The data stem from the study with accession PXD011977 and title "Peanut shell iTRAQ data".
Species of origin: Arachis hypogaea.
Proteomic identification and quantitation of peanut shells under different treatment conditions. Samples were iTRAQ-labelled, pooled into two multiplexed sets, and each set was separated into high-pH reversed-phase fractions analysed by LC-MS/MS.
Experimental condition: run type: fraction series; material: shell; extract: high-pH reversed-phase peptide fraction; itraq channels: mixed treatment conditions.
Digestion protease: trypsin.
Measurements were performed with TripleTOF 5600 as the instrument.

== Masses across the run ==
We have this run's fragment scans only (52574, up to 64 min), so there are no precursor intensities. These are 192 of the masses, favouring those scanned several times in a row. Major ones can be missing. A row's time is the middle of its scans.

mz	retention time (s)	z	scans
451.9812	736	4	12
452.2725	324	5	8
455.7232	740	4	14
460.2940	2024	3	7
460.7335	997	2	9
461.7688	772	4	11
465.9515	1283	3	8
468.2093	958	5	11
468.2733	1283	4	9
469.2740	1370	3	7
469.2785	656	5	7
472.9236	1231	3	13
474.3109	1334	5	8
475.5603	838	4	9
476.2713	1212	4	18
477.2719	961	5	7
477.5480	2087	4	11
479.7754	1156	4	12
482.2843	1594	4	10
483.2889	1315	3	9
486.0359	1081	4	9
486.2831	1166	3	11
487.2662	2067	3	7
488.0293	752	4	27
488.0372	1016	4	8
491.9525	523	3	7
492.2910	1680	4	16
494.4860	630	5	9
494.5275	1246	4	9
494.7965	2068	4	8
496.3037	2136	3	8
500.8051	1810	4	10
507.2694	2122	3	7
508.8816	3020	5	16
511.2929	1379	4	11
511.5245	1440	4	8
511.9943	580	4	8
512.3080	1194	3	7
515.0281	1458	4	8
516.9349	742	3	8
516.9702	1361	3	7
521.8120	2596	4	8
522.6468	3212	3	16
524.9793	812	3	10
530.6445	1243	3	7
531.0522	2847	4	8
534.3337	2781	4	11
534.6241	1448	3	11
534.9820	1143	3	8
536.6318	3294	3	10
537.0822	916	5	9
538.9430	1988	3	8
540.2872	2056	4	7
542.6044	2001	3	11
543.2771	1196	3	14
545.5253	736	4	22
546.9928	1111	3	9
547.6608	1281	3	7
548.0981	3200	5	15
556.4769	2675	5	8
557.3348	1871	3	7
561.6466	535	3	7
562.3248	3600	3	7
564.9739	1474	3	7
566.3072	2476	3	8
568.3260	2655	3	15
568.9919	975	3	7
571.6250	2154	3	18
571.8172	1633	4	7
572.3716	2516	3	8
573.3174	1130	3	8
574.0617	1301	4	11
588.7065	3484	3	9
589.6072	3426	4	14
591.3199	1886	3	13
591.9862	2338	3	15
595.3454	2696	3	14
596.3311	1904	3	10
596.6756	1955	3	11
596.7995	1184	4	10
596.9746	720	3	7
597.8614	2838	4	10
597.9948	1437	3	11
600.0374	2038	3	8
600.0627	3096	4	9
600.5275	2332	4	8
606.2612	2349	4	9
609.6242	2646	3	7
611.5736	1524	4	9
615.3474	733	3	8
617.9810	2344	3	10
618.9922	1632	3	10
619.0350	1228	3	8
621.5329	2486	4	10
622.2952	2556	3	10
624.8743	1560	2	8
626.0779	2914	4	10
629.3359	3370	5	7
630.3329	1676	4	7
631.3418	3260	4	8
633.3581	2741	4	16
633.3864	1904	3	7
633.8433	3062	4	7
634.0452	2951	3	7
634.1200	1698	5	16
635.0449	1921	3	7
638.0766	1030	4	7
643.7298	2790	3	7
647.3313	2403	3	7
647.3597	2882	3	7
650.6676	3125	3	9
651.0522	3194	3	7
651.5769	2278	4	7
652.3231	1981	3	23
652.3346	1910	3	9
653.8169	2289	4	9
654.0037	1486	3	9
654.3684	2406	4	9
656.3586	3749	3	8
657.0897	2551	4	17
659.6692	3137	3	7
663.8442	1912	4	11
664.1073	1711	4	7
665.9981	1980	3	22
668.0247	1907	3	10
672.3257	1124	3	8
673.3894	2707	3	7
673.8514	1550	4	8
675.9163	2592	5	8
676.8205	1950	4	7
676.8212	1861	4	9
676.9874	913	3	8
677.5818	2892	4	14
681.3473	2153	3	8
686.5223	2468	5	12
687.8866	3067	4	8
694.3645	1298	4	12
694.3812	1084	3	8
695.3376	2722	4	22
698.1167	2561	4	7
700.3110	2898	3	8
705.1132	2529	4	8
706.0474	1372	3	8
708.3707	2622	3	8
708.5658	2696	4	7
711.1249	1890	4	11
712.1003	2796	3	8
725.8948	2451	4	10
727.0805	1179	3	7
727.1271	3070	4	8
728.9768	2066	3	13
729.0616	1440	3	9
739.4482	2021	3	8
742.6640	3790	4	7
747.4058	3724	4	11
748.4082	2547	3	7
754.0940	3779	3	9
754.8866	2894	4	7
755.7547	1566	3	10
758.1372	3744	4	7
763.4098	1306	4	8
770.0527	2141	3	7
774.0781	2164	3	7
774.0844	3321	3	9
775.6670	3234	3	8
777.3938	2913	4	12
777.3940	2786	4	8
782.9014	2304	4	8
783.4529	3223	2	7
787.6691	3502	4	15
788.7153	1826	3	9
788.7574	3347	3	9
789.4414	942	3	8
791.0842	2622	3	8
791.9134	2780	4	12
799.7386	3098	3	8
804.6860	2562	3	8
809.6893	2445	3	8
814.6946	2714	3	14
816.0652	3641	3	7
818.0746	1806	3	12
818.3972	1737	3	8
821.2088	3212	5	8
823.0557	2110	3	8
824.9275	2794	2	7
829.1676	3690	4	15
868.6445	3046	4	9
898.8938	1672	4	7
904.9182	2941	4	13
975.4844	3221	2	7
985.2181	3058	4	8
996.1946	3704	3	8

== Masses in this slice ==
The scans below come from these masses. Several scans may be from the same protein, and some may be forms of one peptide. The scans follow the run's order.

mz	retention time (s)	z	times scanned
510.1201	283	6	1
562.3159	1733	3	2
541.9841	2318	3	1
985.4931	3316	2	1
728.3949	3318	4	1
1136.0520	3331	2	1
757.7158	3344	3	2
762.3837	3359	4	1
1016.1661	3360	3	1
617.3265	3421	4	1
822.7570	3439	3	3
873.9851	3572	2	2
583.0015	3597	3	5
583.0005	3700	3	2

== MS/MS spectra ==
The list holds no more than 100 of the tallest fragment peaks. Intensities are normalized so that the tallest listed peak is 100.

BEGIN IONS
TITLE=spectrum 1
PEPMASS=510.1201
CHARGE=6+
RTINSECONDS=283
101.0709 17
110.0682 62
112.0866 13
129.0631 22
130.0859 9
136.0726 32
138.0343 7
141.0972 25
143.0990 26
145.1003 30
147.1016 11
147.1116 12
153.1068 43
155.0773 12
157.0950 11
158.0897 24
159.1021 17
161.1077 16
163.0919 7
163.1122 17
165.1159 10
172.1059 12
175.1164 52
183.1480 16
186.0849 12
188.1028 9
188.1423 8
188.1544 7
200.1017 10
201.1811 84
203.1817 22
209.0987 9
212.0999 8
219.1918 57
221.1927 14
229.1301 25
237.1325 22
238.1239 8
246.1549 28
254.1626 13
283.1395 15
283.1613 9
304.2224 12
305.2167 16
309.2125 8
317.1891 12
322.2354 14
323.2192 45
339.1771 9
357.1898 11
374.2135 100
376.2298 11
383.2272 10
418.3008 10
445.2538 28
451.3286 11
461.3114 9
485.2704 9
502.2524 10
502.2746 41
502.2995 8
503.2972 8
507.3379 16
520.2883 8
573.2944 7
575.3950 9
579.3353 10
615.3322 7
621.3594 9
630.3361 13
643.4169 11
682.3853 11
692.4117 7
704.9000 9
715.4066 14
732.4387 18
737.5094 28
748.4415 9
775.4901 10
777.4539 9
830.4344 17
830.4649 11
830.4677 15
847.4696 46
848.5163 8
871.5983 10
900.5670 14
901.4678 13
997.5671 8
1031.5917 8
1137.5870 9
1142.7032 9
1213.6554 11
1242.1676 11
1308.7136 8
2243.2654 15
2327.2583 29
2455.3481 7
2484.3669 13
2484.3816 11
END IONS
Top candidate: [iTRAQ8plex]-RRDDAPRPGQPGQAPRPIGVGAGAGAAR
Confidence: confident, 99%
Assignments: y1 (175.12), y2 (246.15), y3 (317.19), y3++ (159.10), y4 (374.21), y5 (445.25), y6 (502.27), y8 (630.34), b1 (461.31), b2++ (309.21), b3 (732.44), b4 (847.47), b4+++ (283.16), b10+++ (485.27), b19 (2327.26), b20++ (1213.66), b21++ (1242.17), y1-NH3 (158.09), y2-NH3 (229.13), y4-NH3 (357.19), b3-NH3 (715.41), b4-NH3 (830.43), b5-NH3 (901.47), b6-H2O (997.57), b9-NH3 (1308.71), GAG internal (186.08), AGA internal (200.10), PGQ internal (283.14), imm. Q (101.07), imm. R-NH3 (112.09)

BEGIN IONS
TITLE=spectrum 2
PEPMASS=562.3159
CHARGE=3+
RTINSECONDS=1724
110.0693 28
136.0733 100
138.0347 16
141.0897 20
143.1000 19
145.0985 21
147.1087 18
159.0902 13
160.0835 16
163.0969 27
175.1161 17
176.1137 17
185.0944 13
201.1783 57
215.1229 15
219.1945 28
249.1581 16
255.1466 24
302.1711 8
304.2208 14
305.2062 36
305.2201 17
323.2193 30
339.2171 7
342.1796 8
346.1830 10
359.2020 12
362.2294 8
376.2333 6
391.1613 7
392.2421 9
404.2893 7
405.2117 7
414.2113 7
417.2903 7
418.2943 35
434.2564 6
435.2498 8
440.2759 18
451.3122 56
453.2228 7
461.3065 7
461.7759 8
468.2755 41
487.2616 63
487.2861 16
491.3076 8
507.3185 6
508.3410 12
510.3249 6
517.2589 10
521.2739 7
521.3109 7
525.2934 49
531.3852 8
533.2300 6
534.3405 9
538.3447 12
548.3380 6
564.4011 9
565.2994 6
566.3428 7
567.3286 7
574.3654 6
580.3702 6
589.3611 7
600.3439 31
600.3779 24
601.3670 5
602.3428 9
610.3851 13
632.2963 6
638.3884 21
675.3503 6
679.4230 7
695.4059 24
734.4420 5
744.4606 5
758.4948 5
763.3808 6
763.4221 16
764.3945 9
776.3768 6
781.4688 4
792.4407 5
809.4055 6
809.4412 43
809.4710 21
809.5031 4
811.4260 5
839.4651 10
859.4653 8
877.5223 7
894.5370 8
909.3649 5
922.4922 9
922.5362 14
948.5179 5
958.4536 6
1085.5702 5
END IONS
Top candidate: [iTRAQ8plex]-YGLGNLYIGASPR
Confidence: confident, 99%
Assignments: y1 (175.12), y3 (359.20), y5 (487.26), y6 (600.34), y7 (763.42), b1 (468.28), b2 (525.29), b3 (638.39), b4 (695.41), b5 (809.44), b6 (922.54), y2-NH3 (255.15), y3-NH3 (342.18), y8-NH3 (859.47), a1 (440.28), a3 (610.39), a6 (894.54), YIGA internal (405.21), imm. Y (136.07)

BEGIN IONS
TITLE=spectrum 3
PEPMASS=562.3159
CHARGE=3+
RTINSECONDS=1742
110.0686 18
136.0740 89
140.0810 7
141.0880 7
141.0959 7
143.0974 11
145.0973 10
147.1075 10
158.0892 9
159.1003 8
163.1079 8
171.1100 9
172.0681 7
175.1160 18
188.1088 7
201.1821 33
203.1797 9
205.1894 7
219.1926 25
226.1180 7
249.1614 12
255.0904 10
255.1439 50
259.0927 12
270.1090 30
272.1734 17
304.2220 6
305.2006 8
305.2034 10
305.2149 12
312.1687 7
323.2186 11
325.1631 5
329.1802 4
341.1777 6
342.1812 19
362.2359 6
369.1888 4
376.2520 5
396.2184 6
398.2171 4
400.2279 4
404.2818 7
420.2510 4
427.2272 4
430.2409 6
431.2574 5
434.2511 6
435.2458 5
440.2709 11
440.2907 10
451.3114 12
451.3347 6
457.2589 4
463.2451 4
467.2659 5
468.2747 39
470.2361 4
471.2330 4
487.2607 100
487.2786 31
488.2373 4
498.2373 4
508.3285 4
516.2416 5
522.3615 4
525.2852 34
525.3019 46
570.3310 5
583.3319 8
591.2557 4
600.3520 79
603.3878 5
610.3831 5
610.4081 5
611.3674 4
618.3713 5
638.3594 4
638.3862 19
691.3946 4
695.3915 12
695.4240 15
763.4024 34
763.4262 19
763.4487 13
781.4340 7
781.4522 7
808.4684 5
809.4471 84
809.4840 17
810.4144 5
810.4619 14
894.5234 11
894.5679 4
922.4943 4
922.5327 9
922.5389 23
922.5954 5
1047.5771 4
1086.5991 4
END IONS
The same precursor as scan 2 and at about the same time. The peaks in common include scan 2's b2, b3, b4, b5, b6, y1, y5 and y6.
Top candidate: [iTRAQ8plex]-YGLGNLYIGASPR
Confidence: confident, 99%
Assignments: y1 (175.12), y2 (272.17), y4 (430.24), y5 (487.26), y6 (600.35), y7 (763.40), y10 (1047.58), b1 (468.27), b2 (525.30), b3 (638.39), b4 (695.39), b5 (809.45), b6 (922.53), y2-NH3 (255.14), y3-NH3 (342.18), y5-NH3 (470.24), a3 (610.38), a5 (781.45), IGAS internal (329.18), imm. Y (136.07), intact tag (305.21)

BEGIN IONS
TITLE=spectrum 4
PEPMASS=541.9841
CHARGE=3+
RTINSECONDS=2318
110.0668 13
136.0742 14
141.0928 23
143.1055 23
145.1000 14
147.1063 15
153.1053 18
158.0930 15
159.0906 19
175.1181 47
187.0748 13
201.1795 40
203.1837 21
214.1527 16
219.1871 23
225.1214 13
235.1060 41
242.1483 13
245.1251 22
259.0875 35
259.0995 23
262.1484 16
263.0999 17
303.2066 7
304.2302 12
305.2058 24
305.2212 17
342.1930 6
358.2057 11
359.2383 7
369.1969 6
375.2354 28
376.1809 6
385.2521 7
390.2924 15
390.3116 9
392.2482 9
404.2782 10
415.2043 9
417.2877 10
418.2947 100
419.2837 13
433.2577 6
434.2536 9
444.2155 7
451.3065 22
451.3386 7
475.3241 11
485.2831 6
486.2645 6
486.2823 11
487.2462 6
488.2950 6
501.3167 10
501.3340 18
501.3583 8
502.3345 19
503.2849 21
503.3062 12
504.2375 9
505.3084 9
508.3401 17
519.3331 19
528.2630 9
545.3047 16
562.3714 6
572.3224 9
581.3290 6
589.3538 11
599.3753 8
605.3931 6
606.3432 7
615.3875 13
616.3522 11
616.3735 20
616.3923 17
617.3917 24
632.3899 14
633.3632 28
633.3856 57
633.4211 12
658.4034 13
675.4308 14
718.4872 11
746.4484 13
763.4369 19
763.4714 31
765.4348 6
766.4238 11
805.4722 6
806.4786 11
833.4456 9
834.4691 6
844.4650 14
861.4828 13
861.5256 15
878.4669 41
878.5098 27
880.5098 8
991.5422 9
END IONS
Top candidate: [iTRAQ8plex]-LTNLN[Deamidated]FLQISR
Confidence: confident, 98%
Assignments: y1 (175.12), y2 (262.15), y3 (375.24), y4 (503.28), y5 (616.37), y6 (763.44), y7 (878.47), y8 (991.54), b1 (418.29), b2 (519.33), b3 (633.39), b5 (861.48), y1-NH3 (158.09), y2-NH3 (245.13), y3-NH3 (358.21), y4-H2O (485.28), y4-NH3 (486.26), b2-H2O (501.33), b3-H2O (615.39), b3-NH3 (616.35), b5-NH3 (844.47), a1 (390.29), a3 (605.39), LN[Deamidated]F internal (376.18)

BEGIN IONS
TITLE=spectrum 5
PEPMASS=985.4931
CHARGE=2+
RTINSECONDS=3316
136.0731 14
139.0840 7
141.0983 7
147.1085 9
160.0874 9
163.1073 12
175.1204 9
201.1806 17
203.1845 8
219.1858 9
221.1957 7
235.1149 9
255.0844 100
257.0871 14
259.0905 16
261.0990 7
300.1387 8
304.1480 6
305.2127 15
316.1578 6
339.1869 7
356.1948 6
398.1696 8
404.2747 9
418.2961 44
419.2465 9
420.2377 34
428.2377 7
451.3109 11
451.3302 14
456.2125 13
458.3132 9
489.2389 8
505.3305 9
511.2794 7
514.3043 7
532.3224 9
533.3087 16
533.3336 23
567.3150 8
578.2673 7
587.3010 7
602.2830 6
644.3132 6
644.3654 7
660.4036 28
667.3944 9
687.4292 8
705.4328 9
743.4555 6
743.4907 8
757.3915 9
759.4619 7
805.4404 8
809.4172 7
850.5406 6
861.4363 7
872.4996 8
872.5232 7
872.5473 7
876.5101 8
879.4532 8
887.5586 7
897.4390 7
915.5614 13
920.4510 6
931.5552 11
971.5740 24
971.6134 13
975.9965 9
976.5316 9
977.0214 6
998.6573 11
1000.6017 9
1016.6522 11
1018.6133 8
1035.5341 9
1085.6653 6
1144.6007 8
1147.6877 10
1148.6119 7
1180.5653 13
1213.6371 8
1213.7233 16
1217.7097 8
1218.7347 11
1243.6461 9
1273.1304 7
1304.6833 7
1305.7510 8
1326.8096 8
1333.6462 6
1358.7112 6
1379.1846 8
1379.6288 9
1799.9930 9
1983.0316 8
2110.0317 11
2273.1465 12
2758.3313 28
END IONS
Top candidate: no reliable match

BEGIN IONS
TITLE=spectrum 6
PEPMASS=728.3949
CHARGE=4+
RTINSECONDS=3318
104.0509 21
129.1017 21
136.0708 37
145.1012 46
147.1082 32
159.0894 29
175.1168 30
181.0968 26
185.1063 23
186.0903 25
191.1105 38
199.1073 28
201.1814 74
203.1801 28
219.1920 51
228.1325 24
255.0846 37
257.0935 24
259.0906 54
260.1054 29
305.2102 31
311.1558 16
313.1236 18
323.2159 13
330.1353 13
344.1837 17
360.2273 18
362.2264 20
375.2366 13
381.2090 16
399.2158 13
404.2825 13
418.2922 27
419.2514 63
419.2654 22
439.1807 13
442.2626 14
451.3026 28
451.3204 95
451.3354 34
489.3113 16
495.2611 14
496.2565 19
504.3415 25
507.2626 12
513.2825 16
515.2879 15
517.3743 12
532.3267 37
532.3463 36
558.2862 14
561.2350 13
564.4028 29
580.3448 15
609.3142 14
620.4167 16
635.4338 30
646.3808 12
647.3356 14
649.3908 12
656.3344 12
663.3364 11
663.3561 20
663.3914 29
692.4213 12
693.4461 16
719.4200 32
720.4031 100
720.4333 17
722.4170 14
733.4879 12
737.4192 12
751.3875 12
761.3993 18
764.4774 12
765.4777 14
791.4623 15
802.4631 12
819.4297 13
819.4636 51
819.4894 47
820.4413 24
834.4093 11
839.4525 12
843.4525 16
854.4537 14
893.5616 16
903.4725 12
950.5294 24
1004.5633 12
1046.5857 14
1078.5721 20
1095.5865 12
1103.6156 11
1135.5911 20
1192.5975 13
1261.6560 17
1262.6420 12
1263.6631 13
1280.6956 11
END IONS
Top candidate: [iTRAQ8plex]-NLMGVMQGGSIPTLSNLEEALK[iTRAQ8plex]
Confidence: confident, 99%
Assignments: y1 (451.32), y2 (564.40), y3 (635.43), y4 (764.48), y17++ (1046.59), b1 (419.25), b2 (532.35), b3 (663.39), b4 (720.40), b5 (819.46), b6 (950.53), b7 (1078.57), b8 (1135.59), b9 (1192.60), y7-NH3 (1103.62), b10-H2O (1261.66), b10-NH3 (1262.64), a2 (504.34), imm. M (104.05)

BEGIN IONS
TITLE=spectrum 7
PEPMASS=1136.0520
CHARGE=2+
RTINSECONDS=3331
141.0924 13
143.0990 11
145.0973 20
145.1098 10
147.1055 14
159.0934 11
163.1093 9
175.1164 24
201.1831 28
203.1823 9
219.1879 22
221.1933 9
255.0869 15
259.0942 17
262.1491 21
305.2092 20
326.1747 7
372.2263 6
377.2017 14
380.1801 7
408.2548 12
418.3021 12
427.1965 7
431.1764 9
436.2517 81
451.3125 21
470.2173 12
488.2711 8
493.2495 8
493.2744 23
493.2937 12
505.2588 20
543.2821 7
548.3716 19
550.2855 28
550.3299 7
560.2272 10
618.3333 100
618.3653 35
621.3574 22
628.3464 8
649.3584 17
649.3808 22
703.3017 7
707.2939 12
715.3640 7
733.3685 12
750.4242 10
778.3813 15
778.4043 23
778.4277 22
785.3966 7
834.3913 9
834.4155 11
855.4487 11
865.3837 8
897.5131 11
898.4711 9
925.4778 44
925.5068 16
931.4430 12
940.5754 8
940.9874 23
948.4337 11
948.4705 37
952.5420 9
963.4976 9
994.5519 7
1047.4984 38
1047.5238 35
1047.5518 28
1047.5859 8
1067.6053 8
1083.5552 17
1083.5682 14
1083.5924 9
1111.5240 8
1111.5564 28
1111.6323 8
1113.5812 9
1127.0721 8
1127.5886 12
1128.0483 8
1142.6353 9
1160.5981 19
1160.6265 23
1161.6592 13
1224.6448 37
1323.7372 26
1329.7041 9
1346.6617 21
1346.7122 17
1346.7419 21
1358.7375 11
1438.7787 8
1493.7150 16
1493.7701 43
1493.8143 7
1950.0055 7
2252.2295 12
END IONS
Top candidate: [iTRAQ8plex]-MGGVEFWIVNTDIQAMR
Confidence: confident, 99%
Assignments: y1 (175.12), y3 (377.20), y4 (505.26), y5 (618.33), y6 (733.37), y7 (834.42), y8 (948.47), y9 (1047.52), y10 (1160.60), y11 (1346.71), y12 (1493.77), b1 (436.25), b2 (493.27), b3 (550.29), b4 (649.36), b5 (778.40), b6 (925.48), b7 (1111.56), b8 (1224.64), y6-H2O (715.36), y8-NH3 (931.44), a1 (408.25), a7 (1083.56), prec-H2O++ (1127.07), prec-NH3++ (1127.59), imm. W (159.09)

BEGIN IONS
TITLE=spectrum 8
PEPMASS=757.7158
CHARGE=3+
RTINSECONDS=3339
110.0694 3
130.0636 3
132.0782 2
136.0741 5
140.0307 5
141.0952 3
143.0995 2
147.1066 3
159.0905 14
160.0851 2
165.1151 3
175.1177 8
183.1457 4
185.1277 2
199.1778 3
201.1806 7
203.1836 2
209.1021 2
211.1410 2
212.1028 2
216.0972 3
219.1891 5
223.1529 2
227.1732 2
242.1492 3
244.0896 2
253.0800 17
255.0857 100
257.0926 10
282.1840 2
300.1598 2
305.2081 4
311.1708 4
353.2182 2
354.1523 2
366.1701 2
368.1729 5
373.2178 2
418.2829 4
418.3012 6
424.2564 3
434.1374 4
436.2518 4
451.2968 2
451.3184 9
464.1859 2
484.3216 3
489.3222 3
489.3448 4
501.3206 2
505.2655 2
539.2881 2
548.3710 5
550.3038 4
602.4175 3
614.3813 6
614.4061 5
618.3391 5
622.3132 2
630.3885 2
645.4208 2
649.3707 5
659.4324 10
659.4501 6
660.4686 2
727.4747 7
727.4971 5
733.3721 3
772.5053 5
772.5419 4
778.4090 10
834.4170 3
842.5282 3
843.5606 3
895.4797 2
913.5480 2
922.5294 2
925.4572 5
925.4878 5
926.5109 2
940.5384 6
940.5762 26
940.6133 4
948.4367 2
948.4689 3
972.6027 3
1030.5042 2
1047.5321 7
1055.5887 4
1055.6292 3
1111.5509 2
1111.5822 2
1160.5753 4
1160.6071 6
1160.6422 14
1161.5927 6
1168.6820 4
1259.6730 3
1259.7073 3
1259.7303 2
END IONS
The same neutral mass as scan 7, at another charge and at about the same time. Recurring here: that scan's b7, y1, y5, y6, y7, y8, y9 and y10.
Top candidate: [iTRAQ8plex]-MGGVEFWIVNTDIQAMR
Confidence: confident, 99%
Assignments: y1 (175.12), y5 (618.34), y6 (733.37), y7 (834.42), y8 (948.47), y9 (1047.53), y10 (1160.61), b1 (436.25), b3 (550.30), b4 (649.37), b5 (778.41), b6 (925.49), b7 (1111.55), y9-NH3 (1030.50), imm. W (159.09)

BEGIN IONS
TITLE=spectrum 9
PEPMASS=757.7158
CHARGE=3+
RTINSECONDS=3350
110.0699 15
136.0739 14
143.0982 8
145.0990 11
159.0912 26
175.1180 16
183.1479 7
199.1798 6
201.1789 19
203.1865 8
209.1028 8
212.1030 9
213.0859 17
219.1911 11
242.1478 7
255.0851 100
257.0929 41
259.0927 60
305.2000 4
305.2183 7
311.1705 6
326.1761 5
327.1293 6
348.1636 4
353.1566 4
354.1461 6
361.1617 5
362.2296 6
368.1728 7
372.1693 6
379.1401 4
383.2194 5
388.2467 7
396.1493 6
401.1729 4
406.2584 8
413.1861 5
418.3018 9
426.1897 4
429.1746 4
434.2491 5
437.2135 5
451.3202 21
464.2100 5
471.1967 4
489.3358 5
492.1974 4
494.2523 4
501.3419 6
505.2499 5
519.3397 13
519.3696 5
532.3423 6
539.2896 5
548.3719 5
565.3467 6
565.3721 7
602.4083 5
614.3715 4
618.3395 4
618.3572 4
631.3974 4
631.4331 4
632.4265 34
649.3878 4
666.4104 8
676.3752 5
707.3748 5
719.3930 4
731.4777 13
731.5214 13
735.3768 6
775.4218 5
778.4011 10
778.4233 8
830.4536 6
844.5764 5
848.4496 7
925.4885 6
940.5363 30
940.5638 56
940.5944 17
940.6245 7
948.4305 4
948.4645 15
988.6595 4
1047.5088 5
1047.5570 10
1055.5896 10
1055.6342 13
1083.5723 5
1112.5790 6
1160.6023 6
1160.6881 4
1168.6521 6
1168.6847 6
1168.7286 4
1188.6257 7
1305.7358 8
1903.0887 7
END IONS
The same precursor as scan 8 and at about the same time. The peaks in common include that scan's b5, b6, y1, y5, y8, y9 and y10.
Top candidate: [iTRAQ8plex]-MGGVEFWIVNTDIQAMR
Confidence: fairly confident, 90%
Assignments: y1 (175.12), y4 (505.25), y5 (618.34), y8 (948.46), y9 (1047.51), y10 (1160.60), b5 (778.40), b6 (925.49), imm. W (159.09)

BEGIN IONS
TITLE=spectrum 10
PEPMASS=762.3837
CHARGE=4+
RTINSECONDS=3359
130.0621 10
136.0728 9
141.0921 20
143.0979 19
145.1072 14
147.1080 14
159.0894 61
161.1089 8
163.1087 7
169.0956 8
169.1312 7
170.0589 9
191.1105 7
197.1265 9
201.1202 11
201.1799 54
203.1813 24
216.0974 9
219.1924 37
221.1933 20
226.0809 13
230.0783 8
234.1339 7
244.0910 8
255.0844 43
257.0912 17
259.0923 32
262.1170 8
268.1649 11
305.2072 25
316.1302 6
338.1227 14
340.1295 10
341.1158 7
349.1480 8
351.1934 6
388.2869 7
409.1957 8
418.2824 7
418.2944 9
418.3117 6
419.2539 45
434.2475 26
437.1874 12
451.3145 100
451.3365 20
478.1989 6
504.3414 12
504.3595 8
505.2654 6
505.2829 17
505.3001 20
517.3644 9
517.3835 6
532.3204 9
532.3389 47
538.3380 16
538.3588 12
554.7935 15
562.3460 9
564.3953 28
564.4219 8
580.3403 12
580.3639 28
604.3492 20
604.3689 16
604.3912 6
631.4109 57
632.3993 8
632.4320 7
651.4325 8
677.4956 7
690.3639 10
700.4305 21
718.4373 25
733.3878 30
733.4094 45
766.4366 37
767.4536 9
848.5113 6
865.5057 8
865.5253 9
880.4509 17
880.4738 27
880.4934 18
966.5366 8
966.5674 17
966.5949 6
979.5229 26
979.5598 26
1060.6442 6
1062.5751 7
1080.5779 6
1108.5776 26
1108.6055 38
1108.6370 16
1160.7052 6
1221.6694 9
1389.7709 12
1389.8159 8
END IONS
Top candidate: [iTRAQ8plex]-EAVEFVTMQNDDELWEELIK[iTRAQ8plex]
Confidence: confident, 99%
Assignments: y1 (451.31), y2 (564.40), y3 (677.50), b1 (434.25), b2 (505.30), b3 (604.37), b4 (733.41), b5 (880.47), b6 (979.52), b7 (1080.58), b7-H2O (1062.58), imm. W (159.09)
Probably co-isolated: [iTRAQ8plex]-NIVSFNELVSLWEK[iTRAQ8plex] (3+), giving b2 (532.34), b3 (631.41), b4 (718.44), y3 (766.44), b5 (865.51), b8 (1221.67)

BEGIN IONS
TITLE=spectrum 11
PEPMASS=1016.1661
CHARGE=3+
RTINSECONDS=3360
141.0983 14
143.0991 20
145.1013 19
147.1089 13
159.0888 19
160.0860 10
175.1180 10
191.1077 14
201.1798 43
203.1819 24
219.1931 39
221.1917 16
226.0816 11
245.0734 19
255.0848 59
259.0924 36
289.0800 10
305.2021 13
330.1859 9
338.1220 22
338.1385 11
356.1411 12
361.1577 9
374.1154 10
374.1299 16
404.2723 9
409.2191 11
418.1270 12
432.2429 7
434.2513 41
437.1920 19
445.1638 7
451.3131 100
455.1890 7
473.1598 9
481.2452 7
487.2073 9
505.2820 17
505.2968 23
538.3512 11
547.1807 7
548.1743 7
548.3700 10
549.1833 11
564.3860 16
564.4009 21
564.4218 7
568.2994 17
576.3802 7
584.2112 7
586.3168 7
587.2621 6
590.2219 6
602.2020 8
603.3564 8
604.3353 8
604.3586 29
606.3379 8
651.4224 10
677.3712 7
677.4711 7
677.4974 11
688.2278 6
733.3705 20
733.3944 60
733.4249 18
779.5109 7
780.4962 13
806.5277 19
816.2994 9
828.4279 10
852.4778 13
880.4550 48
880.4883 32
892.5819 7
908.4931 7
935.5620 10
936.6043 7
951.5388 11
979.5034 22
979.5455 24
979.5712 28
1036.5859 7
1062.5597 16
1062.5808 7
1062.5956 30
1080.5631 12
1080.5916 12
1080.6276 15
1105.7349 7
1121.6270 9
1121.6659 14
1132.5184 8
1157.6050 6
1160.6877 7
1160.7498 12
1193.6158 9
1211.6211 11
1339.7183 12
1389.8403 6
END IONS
The same neutral mass as scan 10, in a different charge state and at about the same time. The peaks in common include scan 10's b3, b4, b5, b6, b7, y1, y2 and y3.
Top candidate: [iTRAQ8plex]-EAVEFVTMQNDDELWEELIK[iTRAQ8plex]
Confidence: confident, 99%
Assignments: y1 (451.31), y2 (564.40), y3 (677.50), y4 (806.53), y5 (935.56), y6 (1121.67), y16++ (1157.61), b1 (434.25), b2 (505.30), b3 (604.36), b4 (733.39), b5 (880.49), b6 (979.55), b7 (1080.59), b8 (1211.62), b7-H2O (1062.58), b8-H2O (1193.62), a5 (852.48), a6 (951.54), QNDD internal (473.16), imm. W (159.09)

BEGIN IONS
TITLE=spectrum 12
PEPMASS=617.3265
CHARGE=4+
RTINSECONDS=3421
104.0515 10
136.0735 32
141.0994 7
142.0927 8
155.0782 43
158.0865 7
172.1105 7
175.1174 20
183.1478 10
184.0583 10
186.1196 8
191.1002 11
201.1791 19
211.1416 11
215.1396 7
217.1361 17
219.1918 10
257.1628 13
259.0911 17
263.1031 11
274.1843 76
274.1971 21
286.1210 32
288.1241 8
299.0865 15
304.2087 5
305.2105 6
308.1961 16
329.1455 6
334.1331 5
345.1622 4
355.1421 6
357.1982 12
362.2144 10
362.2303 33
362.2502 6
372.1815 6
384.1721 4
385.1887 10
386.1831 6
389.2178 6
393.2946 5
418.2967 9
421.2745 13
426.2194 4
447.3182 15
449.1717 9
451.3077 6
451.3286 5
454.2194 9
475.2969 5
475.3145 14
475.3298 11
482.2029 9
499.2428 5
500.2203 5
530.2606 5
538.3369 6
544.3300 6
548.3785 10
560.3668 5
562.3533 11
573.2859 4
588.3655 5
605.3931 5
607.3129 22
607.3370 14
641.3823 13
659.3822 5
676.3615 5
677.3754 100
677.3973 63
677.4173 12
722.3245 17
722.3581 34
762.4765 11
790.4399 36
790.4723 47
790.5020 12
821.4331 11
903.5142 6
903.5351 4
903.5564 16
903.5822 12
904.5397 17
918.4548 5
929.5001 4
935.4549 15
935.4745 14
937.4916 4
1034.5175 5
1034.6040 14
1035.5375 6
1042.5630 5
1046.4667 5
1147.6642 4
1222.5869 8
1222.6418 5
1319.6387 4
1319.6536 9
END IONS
Top candidate: [iTRAQ8plex]-GISDIIMIPGMVNVDFADVR
Confidence: confident, 99%
Assignments: y1 (175.12), y2 (274.18), y3 (389.22), y5 (607.31), y6 (722.36), y8 (935.45), y9 (1034.52), y11 (1222.59), y12 (1319.64), b1 (362.23), b2 (475.31), b3 (562.35), b4 (677.38), b5 (790.47), b6 (903.54), b7 (1034.60), b8 (1147.66), y2-NH3 (257.16), y3-NH3 (372.18), b3-H2O (544.33), a2 (447.32), PGM internal (286.12), NVD internal (329.15), PGMV internal (385.19), imm. M (104.05), intact tag (305.21)

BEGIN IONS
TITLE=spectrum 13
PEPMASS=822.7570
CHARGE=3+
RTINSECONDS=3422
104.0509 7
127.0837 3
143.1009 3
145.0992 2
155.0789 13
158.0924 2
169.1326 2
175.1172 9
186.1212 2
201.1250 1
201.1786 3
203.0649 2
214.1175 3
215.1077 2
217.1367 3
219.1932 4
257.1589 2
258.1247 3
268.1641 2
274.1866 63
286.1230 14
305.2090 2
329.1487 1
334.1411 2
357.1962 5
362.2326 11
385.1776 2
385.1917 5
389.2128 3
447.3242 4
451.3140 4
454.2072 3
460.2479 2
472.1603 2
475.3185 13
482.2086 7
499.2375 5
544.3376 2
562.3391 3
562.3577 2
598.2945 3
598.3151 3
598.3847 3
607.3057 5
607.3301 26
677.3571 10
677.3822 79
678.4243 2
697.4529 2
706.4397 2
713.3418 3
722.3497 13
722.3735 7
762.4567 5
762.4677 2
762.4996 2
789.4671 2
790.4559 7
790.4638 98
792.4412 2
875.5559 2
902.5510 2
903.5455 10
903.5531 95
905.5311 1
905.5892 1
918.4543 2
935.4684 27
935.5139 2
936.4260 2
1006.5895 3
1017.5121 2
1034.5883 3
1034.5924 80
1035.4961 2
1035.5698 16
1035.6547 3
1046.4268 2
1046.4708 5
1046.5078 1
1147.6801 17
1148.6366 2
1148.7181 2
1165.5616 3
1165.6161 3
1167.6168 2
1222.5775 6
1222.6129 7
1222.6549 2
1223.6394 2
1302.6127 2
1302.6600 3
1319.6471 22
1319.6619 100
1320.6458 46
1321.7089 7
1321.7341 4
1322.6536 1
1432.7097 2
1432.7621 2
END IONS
Same neutral mass as scan 12, at another charge and at about the same time. The peaks in common include that scan's b8, y1, y2, y3, y6, y8, y11 and y12.
Top candidate: [iTRAQ8plex]-GISDIIMIPGMVNVDFADVR
Confidence: confident, 99%
Assignments: y1 (175.12), y2 (274.19), y3 (389.21), y4 (460.25), y5 (607.33), y6 (722.35), y8 (935.47), y10 (1165.56), y11 (1222.58), y12 (1319.65), y13 (1432.71), b1 (362.23), b2 (475.32), b3 (562.36), b4 (677.38), b5 (790.46), b6 (903.55), b7 (1034.59), b8 (1147.68), b11 (1432.76), y1-NH3 (158.09), y2-NH3 (257.16), y9-NH3 (1017.51), y12-NH3 (1302.61), b3-H2O (544.34), a2 (447.32), a5 (762.47), a6 (875.56), a7 (1006.59), IS internal (201.13), SD internal (203.06), VN internal (214.12), IPG internal (268.16), PGM internal (286.12), DFA internal (334.14), PGMV internal (385.19), PGMVN internal (499.24), imm. M (104.05)

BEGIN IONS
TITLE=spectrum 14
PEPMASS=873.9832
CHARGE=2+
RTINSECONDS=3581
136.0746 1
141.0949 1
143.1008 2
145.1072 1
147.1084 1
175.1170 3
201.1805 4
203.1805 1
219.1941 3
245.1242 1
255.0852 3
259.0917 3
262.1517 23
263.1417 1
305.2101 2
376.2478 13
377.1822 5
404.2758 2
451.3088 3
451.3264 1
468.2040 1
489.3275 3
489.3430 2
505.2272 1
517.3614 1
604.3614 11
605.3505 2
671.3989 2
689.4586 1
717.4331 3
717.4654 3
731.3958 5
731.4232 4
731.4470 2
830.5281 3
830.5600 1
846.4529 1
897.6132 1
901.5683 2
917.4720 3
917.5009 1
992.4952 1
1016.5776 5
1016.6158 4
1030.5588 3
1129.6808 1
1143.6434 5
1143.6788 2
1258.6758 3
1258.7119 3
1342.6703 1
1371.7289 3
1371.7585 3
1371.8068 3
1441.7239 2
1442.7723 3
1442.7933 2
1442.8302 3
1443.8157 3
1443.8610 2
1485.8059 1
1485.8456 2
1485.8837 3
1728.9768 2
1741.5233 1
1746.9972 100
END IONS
Top candidate: [iTRAQ8plex]-ALDILADILQN[Deamidated]SR
Confidence: confident, 98%
Assignments: y1 (175.12), y2 (262.15), y3 (377.18), y4 (505.23), y6 (731.40), y8 (917.47), y9 (1030.56), y10 (1143.64), y11 (1258.68), y12 (1371.76), b1 (376.25), b2 (489.33), b3 (604.36), b4 (717.43), b5 (830.53), b6 (901.57), b7 (1016.58), b8 (1129.68), b11 (1485.85), y2-NH3 (245.12), prec (1747.00)

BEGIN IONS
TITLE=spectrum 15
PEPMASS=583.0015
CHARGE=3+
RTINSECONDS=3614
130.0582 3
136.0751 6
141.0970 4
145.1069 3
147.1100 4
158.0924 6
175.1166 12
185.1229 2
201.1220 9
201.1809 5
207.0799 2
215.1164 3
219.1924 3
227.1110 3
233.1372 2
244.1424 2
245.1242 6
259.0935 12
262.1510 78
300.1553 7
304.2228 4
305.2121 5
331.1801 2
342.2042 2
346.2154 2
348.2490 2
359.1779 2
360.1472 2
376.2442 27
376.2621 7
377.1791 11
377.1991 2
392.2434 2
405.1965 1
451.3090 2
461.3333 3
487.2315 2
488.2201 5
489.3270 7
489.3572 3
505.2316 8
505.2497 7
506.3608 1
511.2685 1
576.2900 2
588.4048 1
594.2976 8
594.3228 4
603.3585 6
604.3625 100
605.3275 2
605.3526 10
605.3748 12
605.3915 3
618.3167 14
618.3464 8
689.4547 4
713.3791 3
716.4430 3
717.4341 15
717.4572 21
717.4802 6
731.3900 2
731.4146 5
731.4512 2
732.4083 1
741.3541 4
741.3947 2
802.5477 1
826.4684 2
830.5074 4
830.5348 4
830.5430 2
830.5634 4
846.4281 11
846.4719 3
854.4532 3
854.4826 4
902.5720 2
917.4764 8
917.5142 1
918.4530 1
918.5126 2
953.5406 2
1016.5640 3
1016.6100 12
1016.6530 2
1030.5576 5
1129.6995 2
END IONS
Same neutral mass as scan 14, at another charge. Shared peaks include that scan's b5, b8, y1, y2, y3, y4, y8 and y9.
Top candidate: [iTRAQ8plex]-ALDILADILQN[Deamidated]SR
Confidence: confident, 99%
Assignments: y1 (175.12), y2 (262.15), y3 (377.18), y4 (505.23), y5 (618.32), y6 (731.41), y7 (846.43), y8 (917.48), y9 (1030.56), b1 (376.24), b2 (489.33), b3 (604.36), b4 (717.43), b5 (830.53), b7 (1016.61), b8 (1129.70), y1-NH3 (158.09), y2-H2O (244.14), y2-NH3 (245.12), y3-NH3 (360.15), y4-H2O (487.23), a1 (348.25), a2 (461.33), a4 (689.45), LAD internal (300.16), LDI internal (342.20), intact tag (305.21)

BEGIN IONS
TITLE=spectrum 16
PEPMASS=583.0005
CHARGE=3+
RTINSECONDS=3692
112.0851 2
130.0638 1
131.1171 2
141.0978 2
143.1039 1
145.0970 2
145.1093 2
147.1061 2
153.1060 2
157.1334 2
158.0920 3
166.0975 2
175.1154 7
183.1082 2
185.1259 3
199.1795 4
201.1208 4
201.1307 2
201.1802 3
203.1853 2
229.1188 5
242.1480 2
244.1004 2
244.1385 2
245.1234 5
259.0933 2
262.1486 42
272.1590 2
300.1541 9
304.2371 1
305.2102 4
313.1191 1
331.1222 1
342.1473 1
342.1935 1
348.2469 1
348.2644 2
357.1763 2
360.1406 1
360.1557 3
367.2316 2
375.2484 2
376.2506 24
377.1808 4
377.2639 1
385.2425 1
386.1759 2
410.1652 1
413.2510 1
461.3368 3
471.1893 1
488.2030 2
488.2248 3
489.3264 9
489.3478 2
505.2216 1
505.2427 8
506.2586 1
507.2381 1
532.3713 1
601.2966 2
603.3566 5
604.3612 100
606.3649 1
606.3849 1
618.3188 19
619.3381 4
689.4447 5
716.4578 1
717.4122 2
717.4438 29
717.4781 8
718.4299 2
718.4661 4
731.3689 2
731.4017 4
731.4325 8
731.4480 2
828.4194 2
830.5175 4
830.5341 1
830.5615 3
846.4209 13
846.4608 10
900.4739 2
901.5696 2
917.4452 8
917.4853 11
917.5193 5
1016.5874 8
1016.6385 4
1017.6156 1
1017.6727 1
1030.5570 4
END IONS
Same precursor as scan 15. Shared peaks include scan 15's y2, y3, y4, y5, y6, y7, y8 and y9.
Top candidate: [iTRAQ8plex]-ALDILADILQN[Deamidated]SR
Confidence: confident, 99%
Assignments: y2 (262.15), y3 (377.18), y4 (505.24), y5 (618.32), y6 (731.40), y7 (846.42), y8 (917.49), y9 (1030.56), b1 (376.25), b2 (489.33), b3 (604.36), b4 (717.44), b5 (830.53), b6 (901.57), b7 (1016.59), y1-NH3 (158.09), y2-H2O (244.14), y2-NH3 (245.12), y3-NH3 (360.16), y4-NH3 (488.20), y5-NH3 (601.30), y7-H2O (828.42), a2 (461.34), LD internal (229.12), LQ internal (242.15), LAD internal (300.15), QN[Deamidated]S internal (331.12), LQN[Deamidated] internal (357.18), intact tag (305.21)

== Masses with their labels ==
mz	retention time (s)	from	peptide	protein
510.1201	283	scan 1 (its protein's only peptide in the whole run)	[iTRAQ8plex]-RRDDAPRPGQPGQAPRPIGVGAGAGAAR	40S ribosomal protein S26 (A0A445BAT1) (rests on one peptide)
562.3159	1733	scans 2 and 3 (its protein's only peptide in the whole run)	[iTRAQ8plex]-YGLGNLYIGASPR	Peptidase A1 domain-containing protein (A0A445DK78) (rests on one peptide)
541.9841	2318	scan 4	[iTRAQ8plex]-LTNLN[Deamidated]FLQISR	Leucine-rich repeat-containing N-terminal plant-type domain-containing protein (A0A445CLA4)
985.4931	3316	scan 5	unlabelled	-
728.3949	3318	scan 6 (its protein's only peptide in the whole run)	[iTRAQ8plex]-NLMGVMQGGSIPTLSNLEEALK[iTRAQ8plex]	signal-recognition-particle GTPase (A0A445CQI5) (rests on one peptide)
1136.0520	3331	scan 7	[iTRAQ8plex]-MGGVEFWIVNTDIQAMR	Uncharacterized protein (A0A445E7R6)
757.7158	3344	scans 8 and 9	[iTRAQ8plex]-MGGVEFWIVNTDIQAMR	Uncharacterized protein (A0A445E7R6)
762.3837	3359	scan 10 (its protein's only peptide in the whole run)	[iTRAQ8plex]-EAVEFVTMQNDDELWEELIK[iTRAQ8plex]	Vacuolar protein sorting-associated protein 41 homolog (A0A445E550) (rests on one peptide)
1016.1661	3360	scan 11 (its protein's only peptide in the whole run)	[iTRAQ8plex]-EAVEFVTMQNDDELWEELIK[iTRAQ8plex]	Vacuolar protein sorting-associated protein 41 homolog (A0A445E550) (rests on one peptide)
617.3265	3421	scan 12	[iTRAQ8plex]-GISDIIMIPGMVNVDFADVR	Uncharacterized protein (A0A445E7R6)
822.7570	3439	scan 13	[iTRAQ8plex]-GISDIIMIPGMVNVDFADVR	Uncharacterized protein (A0A445E7R6)
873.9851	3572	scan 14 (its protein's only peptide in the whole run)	[iTRAQ8plex]-ALDILADILQN[Deamidated]SR	mitochondrial processing peptidase (A0A445CG04) (rests on one peptide)
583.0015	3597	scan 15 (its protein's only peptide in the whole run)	[iTRAQ8plex]-ALDILADILQN[Deamidated]SR	mitochondrial processing peptidase (A0A445CG04) (rests on one peptide)
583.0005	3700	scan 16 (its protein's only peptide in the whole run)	[iTRAQ8plex]-ALDILADILQN[Deamidated]SR	mitochondrial processing peptidase (A0A445CG04) (rests on one peptide)

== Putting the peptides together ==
- Scans 7, 8, 9, 12 and 13: 2 peptides of Uncharacterized protein (Ahy_A02g005616, A0A445E7R6). These scans cover residues 150-166 and 313-332 of its 487 residues.